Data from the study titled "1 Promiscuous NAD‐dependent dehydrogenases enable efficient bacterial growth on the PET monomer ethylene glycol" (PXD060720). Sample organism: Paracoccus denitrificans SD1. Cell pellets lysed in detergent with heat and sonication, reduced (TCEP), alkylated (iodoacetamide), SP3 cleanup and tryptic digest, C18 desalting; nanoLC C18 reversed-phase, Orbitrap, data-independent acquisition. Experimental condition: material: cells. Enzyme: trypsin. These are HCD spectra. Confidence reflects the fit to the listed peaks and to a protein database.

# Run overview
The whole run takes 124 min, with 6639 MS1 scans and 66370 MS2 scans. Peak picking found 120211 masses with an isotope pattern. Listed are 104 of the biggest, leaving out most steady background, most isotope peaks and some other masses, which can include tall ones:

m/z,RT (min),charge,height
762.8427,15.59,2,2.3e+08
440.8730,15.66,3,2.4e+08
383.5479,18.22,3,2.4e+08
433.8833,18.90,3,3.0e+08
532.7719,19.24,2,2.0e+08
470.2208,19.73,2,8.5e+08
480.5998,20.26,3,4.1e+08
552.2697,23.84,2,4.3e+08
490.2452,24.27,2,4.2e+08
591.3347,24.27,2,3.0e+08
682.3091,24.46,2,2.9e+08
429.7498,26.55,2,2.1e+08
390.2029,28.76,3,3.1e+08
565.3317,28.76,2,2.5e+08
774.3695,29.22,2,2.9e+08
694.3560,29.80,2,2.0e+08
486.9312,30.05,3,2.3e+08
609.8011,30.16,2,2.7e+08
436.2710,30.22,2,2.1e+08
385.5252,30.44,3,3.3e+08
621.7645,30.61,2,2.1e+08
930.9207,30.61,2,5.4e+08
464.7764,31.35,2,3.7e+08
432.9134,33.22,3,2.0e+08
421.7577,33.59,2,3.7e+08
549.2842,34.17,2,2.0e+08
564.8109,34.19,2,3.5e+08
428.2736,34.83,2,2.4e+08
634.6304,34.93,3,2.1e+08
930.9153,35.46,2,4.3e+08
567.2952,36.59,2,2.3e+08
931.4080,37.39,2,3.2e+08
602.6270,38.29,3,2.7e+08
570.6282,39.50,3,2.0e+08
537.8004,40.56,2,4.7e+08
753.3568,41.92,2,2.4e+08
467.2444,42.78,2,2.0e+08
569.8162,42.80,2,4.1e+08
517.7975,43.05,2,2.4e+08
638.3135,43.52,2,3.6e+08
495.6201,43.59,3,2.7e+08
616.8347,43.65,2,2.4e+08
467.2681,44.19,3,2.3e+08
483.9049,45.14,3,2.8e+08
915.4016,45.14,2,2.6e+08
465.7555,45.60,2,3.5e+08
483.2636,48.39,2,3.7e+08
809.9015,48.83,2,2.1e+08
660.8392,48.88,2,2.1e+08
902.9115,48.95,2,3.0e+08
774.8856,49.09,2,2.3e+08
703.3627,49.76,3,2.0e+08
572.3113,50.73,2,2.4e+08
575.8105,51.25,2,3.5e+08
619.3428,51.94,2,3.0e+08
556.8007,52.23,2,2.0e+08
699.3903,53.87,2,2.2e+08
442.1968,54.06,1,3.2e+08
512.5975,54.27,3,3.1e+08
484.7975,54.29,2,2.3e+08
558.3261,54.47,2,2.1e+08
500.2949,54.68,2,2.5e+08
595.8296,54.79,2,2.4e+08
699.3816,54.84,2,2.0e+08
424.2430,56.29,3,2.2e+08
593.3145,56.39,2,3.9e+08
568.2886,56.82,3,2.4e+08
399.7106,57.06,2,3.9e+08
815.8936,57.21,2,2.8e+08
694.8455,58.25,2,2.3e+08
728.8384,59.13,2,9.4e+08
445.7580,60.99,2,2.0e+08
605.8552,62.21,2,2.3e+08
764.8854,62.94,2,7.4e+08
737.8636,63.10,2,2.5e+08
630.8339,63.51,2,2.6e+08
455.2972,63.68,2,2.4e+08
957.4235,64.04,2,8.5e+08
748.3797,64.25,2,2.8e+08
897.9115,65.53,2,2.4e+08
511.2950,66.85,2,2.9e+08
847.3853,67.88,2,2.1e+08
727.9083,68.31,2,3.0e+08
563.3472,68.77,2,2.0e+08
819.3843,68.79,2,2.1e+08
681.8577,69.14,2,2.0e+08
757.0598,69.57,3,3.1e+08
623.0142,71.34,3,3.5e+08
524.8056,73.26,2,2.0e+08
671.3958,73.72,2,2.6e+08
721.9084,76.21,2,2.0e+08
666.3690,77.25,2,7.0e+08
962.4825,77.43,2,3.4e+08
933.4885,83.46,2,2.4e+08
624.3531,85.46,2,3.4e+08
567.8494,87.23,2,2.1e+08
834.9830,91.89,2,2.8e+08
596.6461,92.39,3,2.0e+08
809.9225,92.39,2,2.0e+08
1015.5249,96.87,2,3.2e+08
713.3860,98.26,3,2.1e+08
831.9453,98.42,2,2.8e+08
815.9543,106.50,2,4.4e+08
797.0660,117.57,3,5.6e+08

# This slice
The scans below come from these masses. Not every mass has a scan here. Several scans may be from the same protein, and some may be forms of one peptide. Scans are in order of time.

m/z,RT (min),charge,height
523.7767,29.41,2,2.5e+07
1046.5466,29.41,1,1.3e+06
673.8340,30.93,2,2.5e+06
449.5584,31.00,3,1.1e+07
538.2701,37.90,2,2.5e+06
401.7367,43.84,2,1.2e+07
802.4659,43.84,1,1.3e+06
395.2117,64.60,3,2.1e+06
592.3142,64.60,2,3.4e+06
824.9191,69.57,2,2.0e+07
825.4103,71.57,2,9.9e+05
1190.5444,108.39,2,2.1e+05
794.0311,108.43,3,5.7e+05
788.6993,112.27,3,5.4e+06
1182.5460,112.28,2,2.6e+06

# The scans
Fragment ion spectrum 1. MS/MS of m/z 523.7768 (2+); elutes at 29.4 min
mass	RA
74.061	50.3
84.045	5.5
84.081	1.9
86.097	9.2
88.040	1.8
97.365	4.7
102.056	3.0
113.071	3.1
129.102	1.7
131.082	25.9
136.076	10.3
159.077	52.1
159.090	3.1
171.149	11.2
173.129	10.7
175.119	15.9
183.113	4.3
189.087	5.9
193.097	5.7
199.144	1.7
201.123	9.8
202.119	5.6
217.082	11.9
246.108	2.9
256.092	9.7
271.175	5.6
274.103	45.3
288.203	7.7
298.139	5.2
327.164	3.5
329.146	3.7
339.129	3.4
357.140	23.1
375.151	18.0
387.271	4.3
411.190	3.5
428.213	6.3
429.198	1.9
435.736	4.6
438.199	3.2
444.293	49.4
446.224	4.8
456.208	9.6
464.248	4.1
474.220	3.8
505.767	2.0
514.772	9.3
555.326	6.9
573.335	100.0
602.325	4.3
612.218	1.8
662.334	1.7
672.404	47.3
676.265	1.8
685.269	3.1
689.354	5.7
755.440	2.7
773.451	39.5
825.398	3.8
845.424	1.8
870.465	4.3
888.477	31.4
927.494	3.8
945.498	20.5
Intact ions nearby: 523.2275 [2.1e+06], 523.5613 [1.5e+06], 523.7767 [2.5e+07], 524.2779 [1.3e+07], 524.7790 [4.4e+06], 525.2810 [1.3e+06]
Top candidate: TGDTVEGVIR
Conf.: 99%
Fragment assignments:
74.061 a1
84.045 immonium E-H2O
86.097 immonium L/I
88.040 immonium D
102.056 immonium E
131.082 a2
159.077 b2
173.129 TV-CO internal
175.119 y1
183.113 TV-H2O internal
189.087 DT-CO internal
201.123 TV internal
217.082 DT internal
246.108 a3
256.092 b3-H2O
271.175 y2-NH3
274.103 b3
288.203 y2
357.140 b4-H2O
375.151 b4
387.271 y3
435.736 y8-H2O++
444.293 y4
446.224 a5
456.208 b5-H2O
464.248 y9-H2O++
474.220 b5
514.772 precursor-H2O++
555.326 y5-H2O
573.335 y5
672.404 y6
755.440 y7-H2O
773.451 y7
870.465 y8-H2O
888.477 y8
927.494 y9-H2O
945.498 y9

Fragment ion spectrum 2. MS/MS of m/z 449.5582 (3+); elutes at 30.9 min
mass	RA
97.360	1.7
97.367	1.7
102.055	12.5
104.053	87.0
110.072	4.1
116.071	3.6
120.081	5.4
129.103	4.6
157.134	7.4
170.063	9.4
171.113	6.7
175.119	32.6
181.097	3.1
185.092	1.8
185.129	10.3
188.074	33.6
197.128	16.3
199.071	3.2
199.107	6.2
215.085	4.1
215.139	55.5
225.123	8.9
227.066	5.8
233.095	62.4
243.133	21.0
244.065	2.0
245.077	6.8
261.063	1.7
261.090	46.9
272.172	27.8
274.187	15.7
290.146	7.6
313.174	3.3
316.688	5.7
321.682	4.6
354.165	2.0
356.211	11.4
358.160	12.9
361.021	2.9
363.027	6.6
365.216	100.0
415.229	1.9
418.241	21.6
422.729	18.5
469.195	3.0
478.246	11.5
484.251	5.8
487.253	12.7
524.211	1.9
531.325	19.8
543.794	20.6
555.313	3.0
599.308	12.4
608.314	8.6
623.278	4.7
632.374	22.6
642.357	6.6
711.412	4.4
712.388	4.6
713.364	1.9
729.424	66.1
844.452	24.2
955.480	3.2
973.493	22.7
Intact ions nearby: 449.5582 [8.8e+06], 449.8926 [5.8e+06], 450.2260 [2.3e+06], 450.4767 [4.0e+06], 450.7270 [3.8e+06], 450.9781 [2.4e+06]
Top candidate: MEIEDPTIKDR
Conf.: 99%
Fragment assignments:
102.055 immonium E
104.053 immonium M
171.113 PT-CO internal
175.119 y1
181.097 PT-H2O internal
197.128 TI-H2O internal
199.107 PT internal
215.139 TI internal
225.123 EI-H2O internal
227.066 ED-H2O internal
233.095 a2
243.133 EI internal
245.077 ED internal
261.090 b2
290.146 y2
316.688 y5++
356.211 y6-H2O++
358.160 IED internal
365.216 y6++
418.241 y3
422.729 y7++
478.246 y8-H2O++
487.253 y8++
531.325 y4
543.794 y9++
555.313 PTIKD internal
599.308 y10-H2O++
608.314 y10++
632.374 y5
711.412 y6-H2O
729.424 y6
844.452 y7
955.480 y8-H2O
973.493 y8

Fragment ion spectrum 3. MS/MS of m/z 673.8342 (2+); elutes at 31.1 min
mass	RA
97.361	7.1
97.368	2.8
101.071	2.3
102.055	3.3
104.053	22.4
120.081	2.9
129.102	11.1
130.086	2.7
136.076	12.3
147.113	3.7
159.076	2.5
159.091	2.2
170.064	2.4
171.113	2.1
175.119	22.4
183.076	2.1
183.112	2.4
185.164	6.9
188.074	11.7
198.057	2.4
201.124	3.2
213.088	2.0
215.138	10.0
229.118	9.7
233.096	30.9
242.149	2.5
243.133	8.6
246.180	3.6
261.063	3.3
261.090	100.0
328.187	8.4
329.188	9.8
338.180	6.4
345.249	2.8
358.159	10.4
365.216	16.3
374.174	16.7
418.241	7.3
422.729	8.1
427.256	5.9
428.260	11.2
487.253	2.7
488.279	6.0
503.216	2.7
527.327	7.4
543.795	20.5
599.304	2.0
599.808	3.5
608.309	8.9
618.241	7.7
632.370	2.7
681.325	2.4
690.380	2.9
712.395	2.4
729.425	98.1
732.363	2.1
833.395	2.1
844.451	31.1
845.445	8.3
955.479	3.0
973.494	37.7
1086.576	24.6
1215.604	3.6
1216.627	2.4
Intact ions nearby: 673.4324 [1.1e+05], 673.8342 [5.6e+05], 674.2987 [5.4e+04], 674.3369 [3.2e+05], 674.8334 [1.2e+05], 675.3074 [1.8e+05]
The same neutral mass as scan 2, in a different charge state and at about the same time. Recurring here: that scan's y6, y6++, y7, y7++, y8, y8++, y9++ and y10++.
Top candidate: MEIEDPTIKDR
Conf.: 99%
Fragment assignments:
102.055 immonium E
104.053 immonium M
175.119 y1
213.088 DP internal
215.138 TI internal
233.096 a2
243.133 EI internal
261.090 b2
358.159 IED internal
365.216 y6++
374.174 b3
418.241 y3
422.729 y7++
487.253 y8++
503.216 b4
543.795 y9++
599.304 y10-H2O++
608.309 y10++
618.241 b5
632.370 y5
712.395 y6-NH3
729.425 y6
844.451 y7
955.479 y8-H2O
973.494 y8
1086.576 y9

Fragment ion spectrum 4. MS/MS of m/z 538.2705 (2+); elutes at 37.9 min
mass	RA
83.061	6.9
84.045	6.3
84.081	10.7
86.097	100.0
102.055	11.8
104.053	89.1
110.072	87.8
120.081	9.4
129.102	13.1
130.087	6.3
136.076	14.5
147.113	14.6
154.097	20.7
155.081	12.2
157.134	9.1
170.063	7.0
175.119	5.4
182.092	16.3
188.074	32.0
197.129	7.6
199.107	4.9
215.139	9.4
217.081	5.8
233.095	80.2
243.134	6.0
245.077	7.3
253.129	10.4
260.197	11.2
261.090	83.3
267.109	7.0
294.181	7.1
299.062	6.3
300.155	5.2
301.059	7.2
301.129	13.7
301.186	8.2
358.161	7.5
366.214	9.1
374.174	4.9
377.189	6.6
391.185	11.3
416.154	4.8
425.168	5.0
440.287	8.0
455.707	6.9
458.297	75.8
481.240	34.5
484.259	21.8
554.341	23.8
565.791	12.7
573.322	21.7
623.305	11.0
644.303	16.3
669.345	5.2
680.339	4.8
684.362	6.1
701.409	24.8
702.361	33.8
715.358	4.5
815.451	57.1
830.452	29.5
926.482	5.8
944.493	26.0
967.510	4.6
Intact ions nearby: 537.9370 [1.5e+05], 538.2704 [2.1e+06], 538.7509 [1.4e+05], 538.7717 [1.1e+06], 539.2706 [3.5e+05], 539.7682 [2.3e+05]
Compared with scan 2, the neutral mass is about 271.13 Da lighter. Recurring here: scan 2's b2. Moved by the same mass: that scan's y3 to 147.113 (y1 here), y4 to 260.197 (y2 here), y6 to 458.297 (y4 here), y7 to 573.322 (y5 here), y8 to 702.361 (y6 here).
Top candidate: MEIEDPTIK
Conf.: 99%
Fragment assignments:
84.045 immonium E-H2O
84.081 immonium K-NH3
86.097 immonium L/I
102.055 immonium E
104.053 immonium M
129.102 y1-H2O
130.087 y1-NH3
147.113 y1
197.129 TI-H2O internal
199.107 PT internal
215.139 TI internal
217.081 ED-CO internal
233.095 a2
243.134 EI internal
245.077 ED internal
260.197 y2
261.090 b2
358.161 IED internal
374.174 b3
440.287 y4-H2O
458.297 y4
573.322 y5
684.362 y6-H2O
702.361 y6
815.451 y7
926.482 y8-H2O
944.493 y8

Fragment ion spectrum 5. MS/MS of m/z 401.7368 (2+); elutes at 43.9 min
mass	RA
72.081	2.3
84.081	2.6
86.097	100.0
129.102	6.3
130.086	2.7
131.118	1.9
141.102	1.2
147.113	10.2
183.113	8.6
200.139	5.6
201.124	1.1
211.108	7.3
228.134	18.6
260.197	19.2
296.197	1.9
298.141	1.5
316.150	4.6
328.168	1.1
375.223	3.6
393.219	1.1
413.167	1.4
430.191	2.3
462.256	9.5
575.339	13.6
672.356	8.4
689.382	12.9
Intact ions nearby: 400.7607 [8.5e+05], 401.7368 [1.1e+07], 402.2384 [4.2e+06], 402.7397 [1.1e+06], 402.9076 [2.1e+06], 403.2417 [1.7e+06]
Top candidate: LNLSDLK
Conf.: 99%
Fragment assignments:
84.081 immonium K-NH3
86.097 immonium L/I
129.102 y1-H2O
130.086 y1-NH3
147.113 y1
183.113 LS-H2O internal
200.139 a2
201.124 LS internal
211.108 b2-NH3
228.134 b2
260.197 y2
298.141 LSD-H2O internal
316.150 LSD internal
375.223 y3
430.191 NLSD internal
462.256 y4
575.339 y5
672.356 y6-NH3
689.382 y6

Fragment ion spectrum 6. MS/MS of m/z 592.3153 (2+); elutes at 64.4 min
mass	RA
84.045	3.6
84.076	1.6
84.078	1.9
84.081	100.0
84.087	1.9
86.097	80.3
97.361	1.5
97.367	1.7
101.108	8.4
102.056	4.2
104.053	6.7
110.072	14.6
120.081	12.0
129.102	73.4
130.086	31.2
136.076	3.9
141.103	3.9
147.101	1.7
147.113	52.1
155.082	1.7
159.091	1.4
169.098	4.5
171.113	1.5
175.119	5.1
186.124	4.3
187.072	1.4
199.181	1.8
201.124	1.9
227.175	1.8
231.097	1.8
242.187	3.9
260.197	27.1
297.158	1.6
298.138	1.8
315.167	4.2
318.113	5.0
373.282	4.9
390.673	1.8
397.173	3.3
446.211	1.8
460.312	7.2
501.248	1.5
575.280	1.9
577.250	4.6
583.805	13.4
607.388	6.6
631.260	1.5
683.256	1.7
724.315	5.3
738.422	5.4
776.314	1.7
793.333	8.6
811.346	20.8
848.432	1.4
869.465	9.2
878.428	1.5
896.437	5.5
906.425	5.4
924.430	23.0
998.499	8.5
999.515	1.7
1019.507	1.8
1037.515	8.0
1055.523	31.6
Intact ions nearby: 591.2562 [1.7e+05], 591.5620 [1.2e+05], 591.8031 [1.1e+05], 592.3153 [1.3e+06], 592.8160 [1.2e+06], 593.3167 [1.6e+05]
Top candidate: KGEMMFSILK
Conf.: 99%
Fragment assignments:
84.045 immonium E-H2O
84.081 immonium K-NH3
86.097 immonium L/I
101.108 a1
102.056 immonium E
104.053 immonium M
120.081 immonium F
129.102 y1-H2O
130.086 y1-NH3
147.113 y1
169.098 b2-NH3
186.124 b2
187.072 GE internal
199.181 IL-CO internal
201.124 SI internal
227.175 IL internal
242.187 y2-H2O
260.197 y2
297.158 b3-H2O
298.138 b3-NH3
315.167 b3
318.113 GEM internal
373.282 y3
397.173 b7-H2O++
446.211 b4
460.312 y4
577.250 b5
583.805 precursor-NH3++
607.388 y5
724.315 b6
738.422 y6
793.333 b7-H2O
811.346 b7
869.465 y7
896.437 a8
906.425 b8-H2O
924.430 b8
998.499 y8
1019.507 b9-H2O
1037.515 b9
1055.523 y9

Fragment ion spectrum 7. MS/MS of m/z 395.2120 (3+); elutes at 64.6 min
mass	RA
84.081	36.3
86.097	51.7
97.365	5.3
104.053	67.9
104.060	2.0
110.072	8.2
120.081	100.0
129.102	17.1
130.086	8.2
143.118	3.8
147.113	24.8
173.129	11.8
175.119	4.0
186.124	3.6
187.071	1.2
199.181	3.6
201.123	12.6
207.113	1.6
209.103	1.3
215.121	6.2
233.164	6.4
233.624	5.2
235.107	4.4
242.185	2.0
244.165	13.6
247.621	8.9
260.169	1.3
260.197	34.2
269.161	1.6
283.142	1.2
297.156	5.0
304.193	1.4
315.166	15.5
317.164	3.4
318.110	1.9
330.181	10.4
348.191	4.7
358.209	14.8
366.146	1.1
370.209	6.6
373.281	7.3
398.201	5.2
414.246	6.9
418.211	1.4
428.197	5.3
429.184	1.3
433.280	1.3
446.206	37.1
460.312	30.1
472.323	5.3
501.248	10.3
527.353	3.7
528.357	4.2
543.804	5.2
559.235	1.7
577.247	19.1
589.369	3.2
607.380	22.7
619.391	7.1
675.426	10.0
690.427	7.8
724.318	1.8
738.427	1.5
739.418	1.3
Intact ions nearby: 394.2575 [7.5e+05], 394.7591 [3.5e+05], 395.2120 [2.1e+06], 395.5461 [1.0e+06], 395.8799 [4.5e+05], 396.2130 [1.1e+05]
Same neutral mass as scan 6, at another charge and at about the same time. Shared peaks include scan 6's b5, b6, y1, y2, y3, y4, y5 and y6.
Top candidate: KGEMMFSILK
Conf.: 99%
Fragment assignments:
84.081 immonium K-NH3
86.097 immonium L/I
104.053 immonium M
120.081 immonium F
129.102 y1-H2O
130.086 y1-NH3
147.113 y1
173.129 SI-CO internal
186.124 b2
187.071 GE internal
201.123 SI internal
207.113 FS-CO internal
235.107 FS internal
242.185 y2-H2O
260.197 y2
297.156 b3-H2O
304.193 y5++
315.166 b3
318.110 GEM internal
330.181 FSI-H2O internal
348.191 FSI internal
366.146 MFS internal
373.281 y3
418.211 a4
428.197 b4-H2O
429.184 b4-NH3
446.206 b4
460.312 y4
559.235 b5-H2O
577.247 b5
589.369 y5-H2O
607.380 y5
724.318 b6
738.427 y6

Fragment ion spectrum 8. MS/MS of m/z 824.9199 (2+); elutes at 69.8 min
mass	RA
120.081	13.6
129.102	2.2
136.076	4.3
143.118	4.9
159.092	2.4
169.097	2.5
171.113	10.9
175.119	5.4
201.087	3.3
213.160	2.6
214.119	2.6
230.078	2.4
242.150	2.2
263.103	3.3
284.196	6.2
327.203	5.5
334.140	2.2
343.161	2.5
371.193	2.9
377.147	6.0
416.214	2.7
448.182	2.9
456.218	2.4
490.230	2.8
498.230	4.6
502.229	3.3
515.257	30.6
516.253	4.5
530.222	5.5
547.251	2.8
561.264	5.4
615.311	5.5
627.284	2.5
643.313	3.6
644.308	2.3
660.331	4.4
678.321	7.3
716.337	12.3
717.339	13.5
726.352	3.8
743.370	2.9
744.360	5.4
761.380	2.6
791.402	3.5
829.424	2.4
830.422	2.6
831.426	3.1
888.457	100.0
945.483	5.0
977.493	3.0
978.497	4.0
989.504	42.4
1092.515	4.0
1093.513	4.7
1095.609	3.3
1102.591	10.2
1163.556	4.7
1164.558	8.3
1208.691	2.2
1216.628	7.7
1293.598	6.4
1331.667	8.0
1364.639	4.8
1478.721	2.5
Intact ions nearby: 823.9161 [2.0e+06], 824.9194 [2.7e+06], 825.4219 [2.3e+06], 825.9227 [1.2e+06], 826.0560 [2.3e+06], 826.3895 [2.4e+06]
Top candidate: VAFDNLTPLYPNER
Conf.: 99%
Fragment assignments:
120.081 immonium F
136.076 immonium Y
143.118 a2
171.113 b2
175.119 y1
230.078 DN internal
263.103 FD internal
334.140 AFD internal
343.161 DNL internal
377.147 FDN internal
448.182 AFDN internal
490.230 FDNL internal
498.230 y4-NH3
515.257 y4
530.222 b5-NH3
547.251 b5
643.313 b6-NH3
660.331 b6
678.321 y5
743.370 b7-H2O
744.360 b7-NH3
761.380 b7
791.402 y6
888.457 y7
989.504 y8
1102.591 y9
1216.628 y10
1331.667 y11
1478.721 y12
Likely co-fragmented peptide: LGLAEADFLPYGHDK (2+), giving b3 284.196, y4 456.218, y6 716.337, y7 829.424

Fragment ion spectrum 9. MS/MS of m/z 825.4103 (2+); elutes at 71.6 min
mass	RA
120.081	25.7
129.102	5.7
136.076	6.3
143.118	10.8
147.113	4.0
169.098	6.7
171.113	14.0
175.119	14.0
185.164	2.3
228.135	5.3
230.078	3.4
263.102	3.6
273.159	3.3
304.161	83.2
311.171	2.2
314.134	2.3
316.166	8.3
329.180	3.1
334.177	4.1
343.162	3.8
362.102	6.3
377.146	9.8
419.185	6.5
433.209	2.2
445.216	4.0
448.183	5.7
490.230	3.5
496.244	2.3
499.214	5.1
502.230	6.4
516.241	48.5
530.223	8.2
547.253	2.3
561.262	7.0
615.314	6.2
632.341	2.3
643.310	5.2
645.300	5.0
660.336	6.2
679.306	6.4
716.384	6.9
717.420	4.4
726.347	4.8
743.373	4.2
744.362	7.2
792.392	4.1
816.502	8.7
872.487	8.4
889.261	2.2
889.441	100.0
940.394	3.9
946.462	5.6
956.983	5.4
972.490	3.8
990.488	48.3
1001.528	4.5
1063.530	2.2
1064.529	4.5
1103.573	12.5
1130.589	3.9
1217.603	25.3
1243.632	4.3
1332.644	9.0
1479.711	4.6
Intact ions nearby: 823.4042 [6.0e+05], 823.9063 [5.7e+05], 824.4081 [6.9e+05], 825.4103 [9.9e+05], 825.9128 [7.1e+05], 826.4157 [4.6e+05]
Relative to scan 8, this peptide measures about 0.98 Da heavier. The peaks in common include scan 8's b2, b5, b6 and y1. Shifted by that mass: scan 8's y4 to 516.241, y5 to 679.306, y6 to 792.392, y7 to 889.441, y8 to 990.488.
Top candidate: VAFDNLTPLYPN(+0.98)ER
Conf.: 99%
Fragment assignments:
120.081 immonium F
136.076 immonium Y
143.118 a2
171.113 b2
175.119 y1
228.135 NL internal
230.078 DN internal
263.102 FD internal
304.161 y2
311.171 NLT-H2O internal
329.180 NLT internal
343.162 DNL internal
377.146 FDN internal
419.185 y3
433.209 b4
448.183 AFDN internal
490.230 FDNL internal
499.214 y4-NH3
516.241 y4
530.223 b5-NH3
547.253 b5
632.341 a6
643.310 b6-NH3
660.336 b6
679.306 y5
743.373 b7-H2O
744.362 b7-NH3
792.392 y6
889.441 y7
990.488 y8
1103.573 y9
1332.644 y11
1479.711 y12

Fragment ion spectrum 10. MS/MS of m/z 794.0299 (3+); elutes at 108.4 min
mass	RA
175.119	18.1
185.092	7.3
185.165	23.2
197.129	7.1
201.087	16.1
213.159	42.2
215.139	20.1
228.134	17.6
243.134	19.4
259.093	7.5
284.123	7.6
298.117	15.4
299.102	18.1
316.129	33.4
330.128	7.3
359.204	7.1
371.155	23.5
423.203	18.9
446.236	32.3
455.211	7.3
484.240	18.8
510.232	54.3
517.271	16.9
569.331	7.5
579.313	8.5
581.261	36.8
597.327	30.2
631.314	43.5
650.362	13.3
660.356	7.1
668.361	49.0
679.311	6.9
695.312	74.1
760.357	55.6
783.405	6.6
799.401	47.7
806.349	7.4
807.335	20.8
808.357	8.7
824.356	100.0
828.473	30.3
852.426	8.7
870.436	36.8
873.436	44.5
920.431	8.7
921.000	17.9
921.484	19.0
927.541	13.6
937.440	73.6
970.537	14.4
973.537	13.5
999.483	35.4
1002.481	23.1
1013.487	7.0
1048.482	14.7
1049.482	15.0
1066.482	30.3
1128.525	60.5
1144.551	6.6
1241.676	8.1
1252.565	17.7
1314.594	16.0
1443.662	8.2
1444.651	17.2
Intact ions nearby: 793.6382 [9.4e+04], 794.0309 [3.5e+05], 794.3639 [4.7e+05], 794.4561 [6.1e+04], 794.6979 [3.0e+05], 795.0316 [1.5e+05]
Top candidate: SPADLLAMAEEWEIENASTM(+15.99)R
Conf.: 98%
Fragment assignments:
175.119 y1
185.092 b2
201.087 AE internal
215.139 EI-CO internal
228.134 a3
243.134 EI internal
259.093 EE internal
284.123 PAD internal
298.117 EW-H2O internal
316.129 EW internal
330.128 AEE internal
359.204 y3-CH4SO
371.155 b4
423.203 y3
446.236 y4-CH4SO
484.240 b5
510.232 y4
517.271 y5-CH4SO
569.331 a6
579.313 b6-H2O
597.327 b6
631.314 y6-CH4SO
668.361 b7
695.312 y6
760.357 y7-CH4SO
799.401 b8
806.349 y7-H2O
807.335 y7-NH3
824.356 y7
852.426 b9-H2O
870.436 b9
873.436 y8-CH4SO
937.440 y8
999.483 b10
1002.481 y9-CH4SO
1048.482 y9-H2O
1049.482 y9-H2O M+1
1066.482 y9
1128.525 b11
1252.565 y10
1314.594 b12
1443.662 b13

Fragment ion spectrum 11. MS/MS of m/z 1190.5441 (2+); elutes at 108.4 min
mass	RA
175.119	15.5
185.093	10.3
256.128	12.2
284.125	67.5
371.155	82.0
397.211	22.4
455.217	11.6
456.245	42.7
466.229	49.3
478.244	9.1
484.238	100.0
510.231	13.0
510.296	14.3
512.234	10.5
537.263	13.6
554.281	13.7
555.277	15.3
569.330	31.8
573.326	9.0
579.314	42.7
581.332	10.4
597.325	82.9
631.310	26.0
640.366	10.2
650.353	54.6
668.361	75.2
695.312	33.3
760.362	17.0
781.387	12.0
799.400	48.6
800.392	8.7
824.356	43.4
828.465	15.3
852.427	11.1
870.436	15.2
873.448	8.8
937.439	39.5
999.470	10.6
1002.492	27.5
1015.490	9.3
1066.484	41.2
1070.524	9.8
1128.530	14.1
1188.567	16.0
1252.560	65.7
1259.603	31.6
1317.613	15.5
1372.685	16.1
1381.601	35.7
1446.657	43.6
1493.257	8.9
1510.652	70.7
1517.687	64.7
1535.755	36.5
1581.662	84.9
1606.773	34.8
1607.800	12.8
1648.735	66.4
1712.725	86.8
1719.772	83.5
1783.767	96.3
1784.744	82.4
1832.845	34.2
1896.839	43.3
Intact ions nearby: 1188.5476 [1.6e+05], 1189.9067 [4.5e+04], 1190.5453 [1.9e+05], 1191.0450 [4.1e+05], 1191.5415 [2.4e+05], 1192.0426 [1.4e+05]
Same neutral mass as scan 10, in a different charge state and at about the same time. Shared peaks include that scan's b11, y1, y4, y6, y7, y8, y9 and y10.
Top candidate: SPADLLAMAEEWEIENASTM(+15.99)R
Conf.: 99%
Fragment assignments:
175.119 y1
185.093 b2
256.128 b3
284.125 PAD internal
371.155 b4
456.245 a5
466.229 b5-H2O
484.238 b5
510.231 y4
569.330 a6
579.314 b6-H2O
581.332 PADLLA internal
597.325 b6
631.310 y6-CH4SO
640.366 a7
650.353 b7-H2O
668.361 b7
695.312 y6
760.362 y7-CH4SO
781.387 b8-H2O
799.400 b8
824.356 y7
852.427 b9-H2O
870.436 b9
937.439 y8
999.470 b10
1066.484 y9
1128.530 b11
1188.567 y10-CH4SO
1252.560 y10
1317.613 y11-CH4SO
1381.601 y11
1510.652 y12
1517.687 y13-CH4SO
1712.725 y14
1719.772 y15-CH4SO
1783.767 y15
1832.845 y16-CH4SO
1896.839 y16
Likely co-fragmented peptide: MSLEEAIAYIDDDELVEVTPK (2+), giving y5 573.326, y11 1259.603, y12 1372.685, y13 1535.755, y14 1606.773

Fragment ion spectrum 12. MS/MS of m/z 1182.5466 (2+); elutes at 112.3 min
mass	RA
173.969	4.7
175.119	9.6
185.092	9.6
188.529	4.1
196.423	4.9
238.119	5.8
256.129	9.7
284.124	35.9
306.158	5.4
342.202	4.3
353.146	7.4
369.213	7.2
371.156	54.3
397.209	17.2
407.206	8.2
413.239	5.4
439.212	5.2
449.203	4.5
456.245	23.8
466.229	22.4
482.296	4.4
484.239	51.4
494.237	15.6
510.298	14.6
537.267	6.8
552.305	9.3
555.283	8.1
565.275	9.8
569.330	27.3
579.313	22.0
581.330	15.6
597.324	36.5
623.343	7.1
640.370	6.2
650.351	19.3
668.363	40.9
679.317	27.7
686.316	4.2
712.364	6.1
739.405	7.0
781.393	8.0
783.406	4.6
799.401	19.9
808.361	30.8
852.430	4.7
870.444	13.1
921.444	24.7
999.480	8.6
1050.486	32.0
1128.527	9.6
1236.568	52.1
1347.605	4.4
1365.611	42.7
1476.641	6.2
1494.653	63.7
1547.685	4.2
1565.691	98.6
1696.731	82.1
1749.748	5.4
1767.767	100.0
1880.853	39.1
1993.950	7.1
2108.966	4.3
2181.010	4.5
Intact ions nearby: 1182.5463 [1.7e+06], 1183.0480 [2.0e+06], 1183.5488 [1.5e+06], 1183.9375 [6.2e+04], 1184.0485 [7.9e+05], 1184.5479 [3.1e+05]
Against scan 10, the neutral mass is about 15.99 Da lighter. Shared peaks include that scan's b5, b6, b7, b8, b9, b10, b11 and y1. Shifted by that mass: scan 10's y3 to 407.206, y4 to 494.237, y6 to 679.317, y7 to 808.361, y8 to 921.444.
Top candidate: SPADLLAMAEEWEIENASTMR
Conf.: 99%
Fragment assignments:
175.119 y1
185.092 b2
238.119 b3-H2O
256.129 b3
284.124 PAD internal
306.158 y2
342.202 DLL internal
353.146 b4-H2O
371.156 b4
397.209 PADL internal
407.206 y3
413.239 ADLL internal
456.245 a5
466.229 b5-H2O
484.239 b5
494.237 y4
565.275 y5
569.330 a6
579.313 b6-H2O
581.330 PADLLA internal
597.324 b6
640.370 a7
650.351 b7-H2O
668.363 b7
679.317 y6
781.393 b8-H2O
799.401 b8
808.361 y7
852.430 b9-H2O
870.444 b9
921.444 y8
999.480 b10
1050.486 y9
1128.527 b11
1236.568 y10
1347.605 y11-H2O
1365.611 y11
1476.641 y12-H2O
1494.653 y12
1547.685 y13-H2O
1565.691 y13
1696.731 y14
1749.748 y15-H2O
1767.767 y15
1880.853 y16
1993.950 y17
2108.966 y18

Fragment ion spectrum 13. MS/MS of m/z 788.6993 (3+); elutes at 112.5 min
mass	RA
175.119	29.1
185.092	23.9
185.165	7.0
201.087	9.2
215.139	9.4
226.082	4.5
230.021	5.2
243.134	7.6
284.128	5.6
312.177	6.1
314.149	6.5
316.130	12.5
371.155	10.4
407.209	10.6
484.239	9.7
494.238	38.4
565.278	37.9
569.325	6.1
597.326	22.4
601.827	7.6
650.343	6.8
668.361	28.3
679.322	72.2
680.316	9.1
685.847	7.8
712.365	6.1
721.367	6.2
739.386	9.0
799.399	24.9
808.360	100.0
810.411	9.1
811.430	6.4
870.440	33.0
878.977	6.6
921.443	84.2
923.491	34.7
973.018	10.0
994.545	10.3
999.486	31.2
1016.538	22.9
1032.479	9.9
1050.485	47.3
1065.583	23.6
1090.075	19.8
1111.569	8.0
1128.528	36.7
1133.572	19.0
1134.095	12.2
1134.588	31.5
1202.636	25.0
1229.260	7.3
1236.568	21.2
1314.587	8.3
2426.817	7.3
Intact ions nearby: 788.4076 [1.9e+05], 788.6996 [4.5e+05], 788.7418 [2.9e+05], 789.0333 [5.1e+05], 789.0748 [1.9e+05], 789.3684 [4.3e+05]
The same neutral mass as scan 12, in a different charge state and at about the same time. Recurring here: that scan's y3, y4, y5, y6, y7, y8, y9 and y10.
Top candidate: SPADLLAMAEEWEIENASTMR
Conf.: 99%
Fragment assignments:
175.119 y1
185.092 b2
201.087 AE internal
215.139 EI-CO internal
243.134 EI internal
316.130 EW internal
371.155 b4
407.209 y3
484.239 b5
494.238 y4
565.278 y5
569.325 a6
597.326 b6
650.343 b7-H2O
668.361 b7
679.322 y6
799.399 b8
808.360 y7
870.440 b9
921.443 y8
999.486 b10
1032.479 y9-H2O
1050.485 y9
1128.528 b11
1236.568 y10
1314.587 b12

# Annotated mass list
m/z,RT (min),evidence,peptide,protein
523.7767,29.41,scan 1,TGDTVEGVIR,rho
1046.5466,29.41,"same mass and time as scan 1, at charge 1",TGDTVEGVIR,rho
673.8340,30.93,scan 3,MEIEDPTIKDR,rho
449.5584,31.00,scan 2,MEIEDPTIKDR,rho
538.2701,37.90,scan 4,MEIEDPTIK,rho
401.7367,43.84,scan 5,LNLSDLK,rho
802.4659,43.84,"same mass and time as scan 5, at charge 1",LNLSDLK,rho
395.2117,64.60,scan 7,KGEMMFSILK,rho
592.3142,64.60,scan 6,KGEMMFSILK,rho
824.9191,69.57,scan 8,VAFDNLTPLYPNER,rho
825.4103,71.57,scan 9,VAFDNLTPLYPN(+0.98)ER,rho
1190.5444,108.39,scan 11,SPADLLAMAEEWEIENASTM(+15.99)R,rho
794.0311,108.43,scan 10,SPADLLAMAEEWEIENASTM(+15.99)R,rho
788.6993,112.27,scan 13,SPADLLAMAEEWEIENASTMR,rho
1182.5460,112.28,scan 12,SPADLLAMAEEWEIENASTMR,rho

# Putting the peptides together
- Scans 1, 2, 3, 4, 5, 6, 7, 8, 9, 10, 11, 12 and 13: 7 peptides of Transcription termination factor Rho (rho, A1AXX5). These scans cover residues 17-23, 26-56, 109-118, 147-160 and 163-173 of its 434 residues.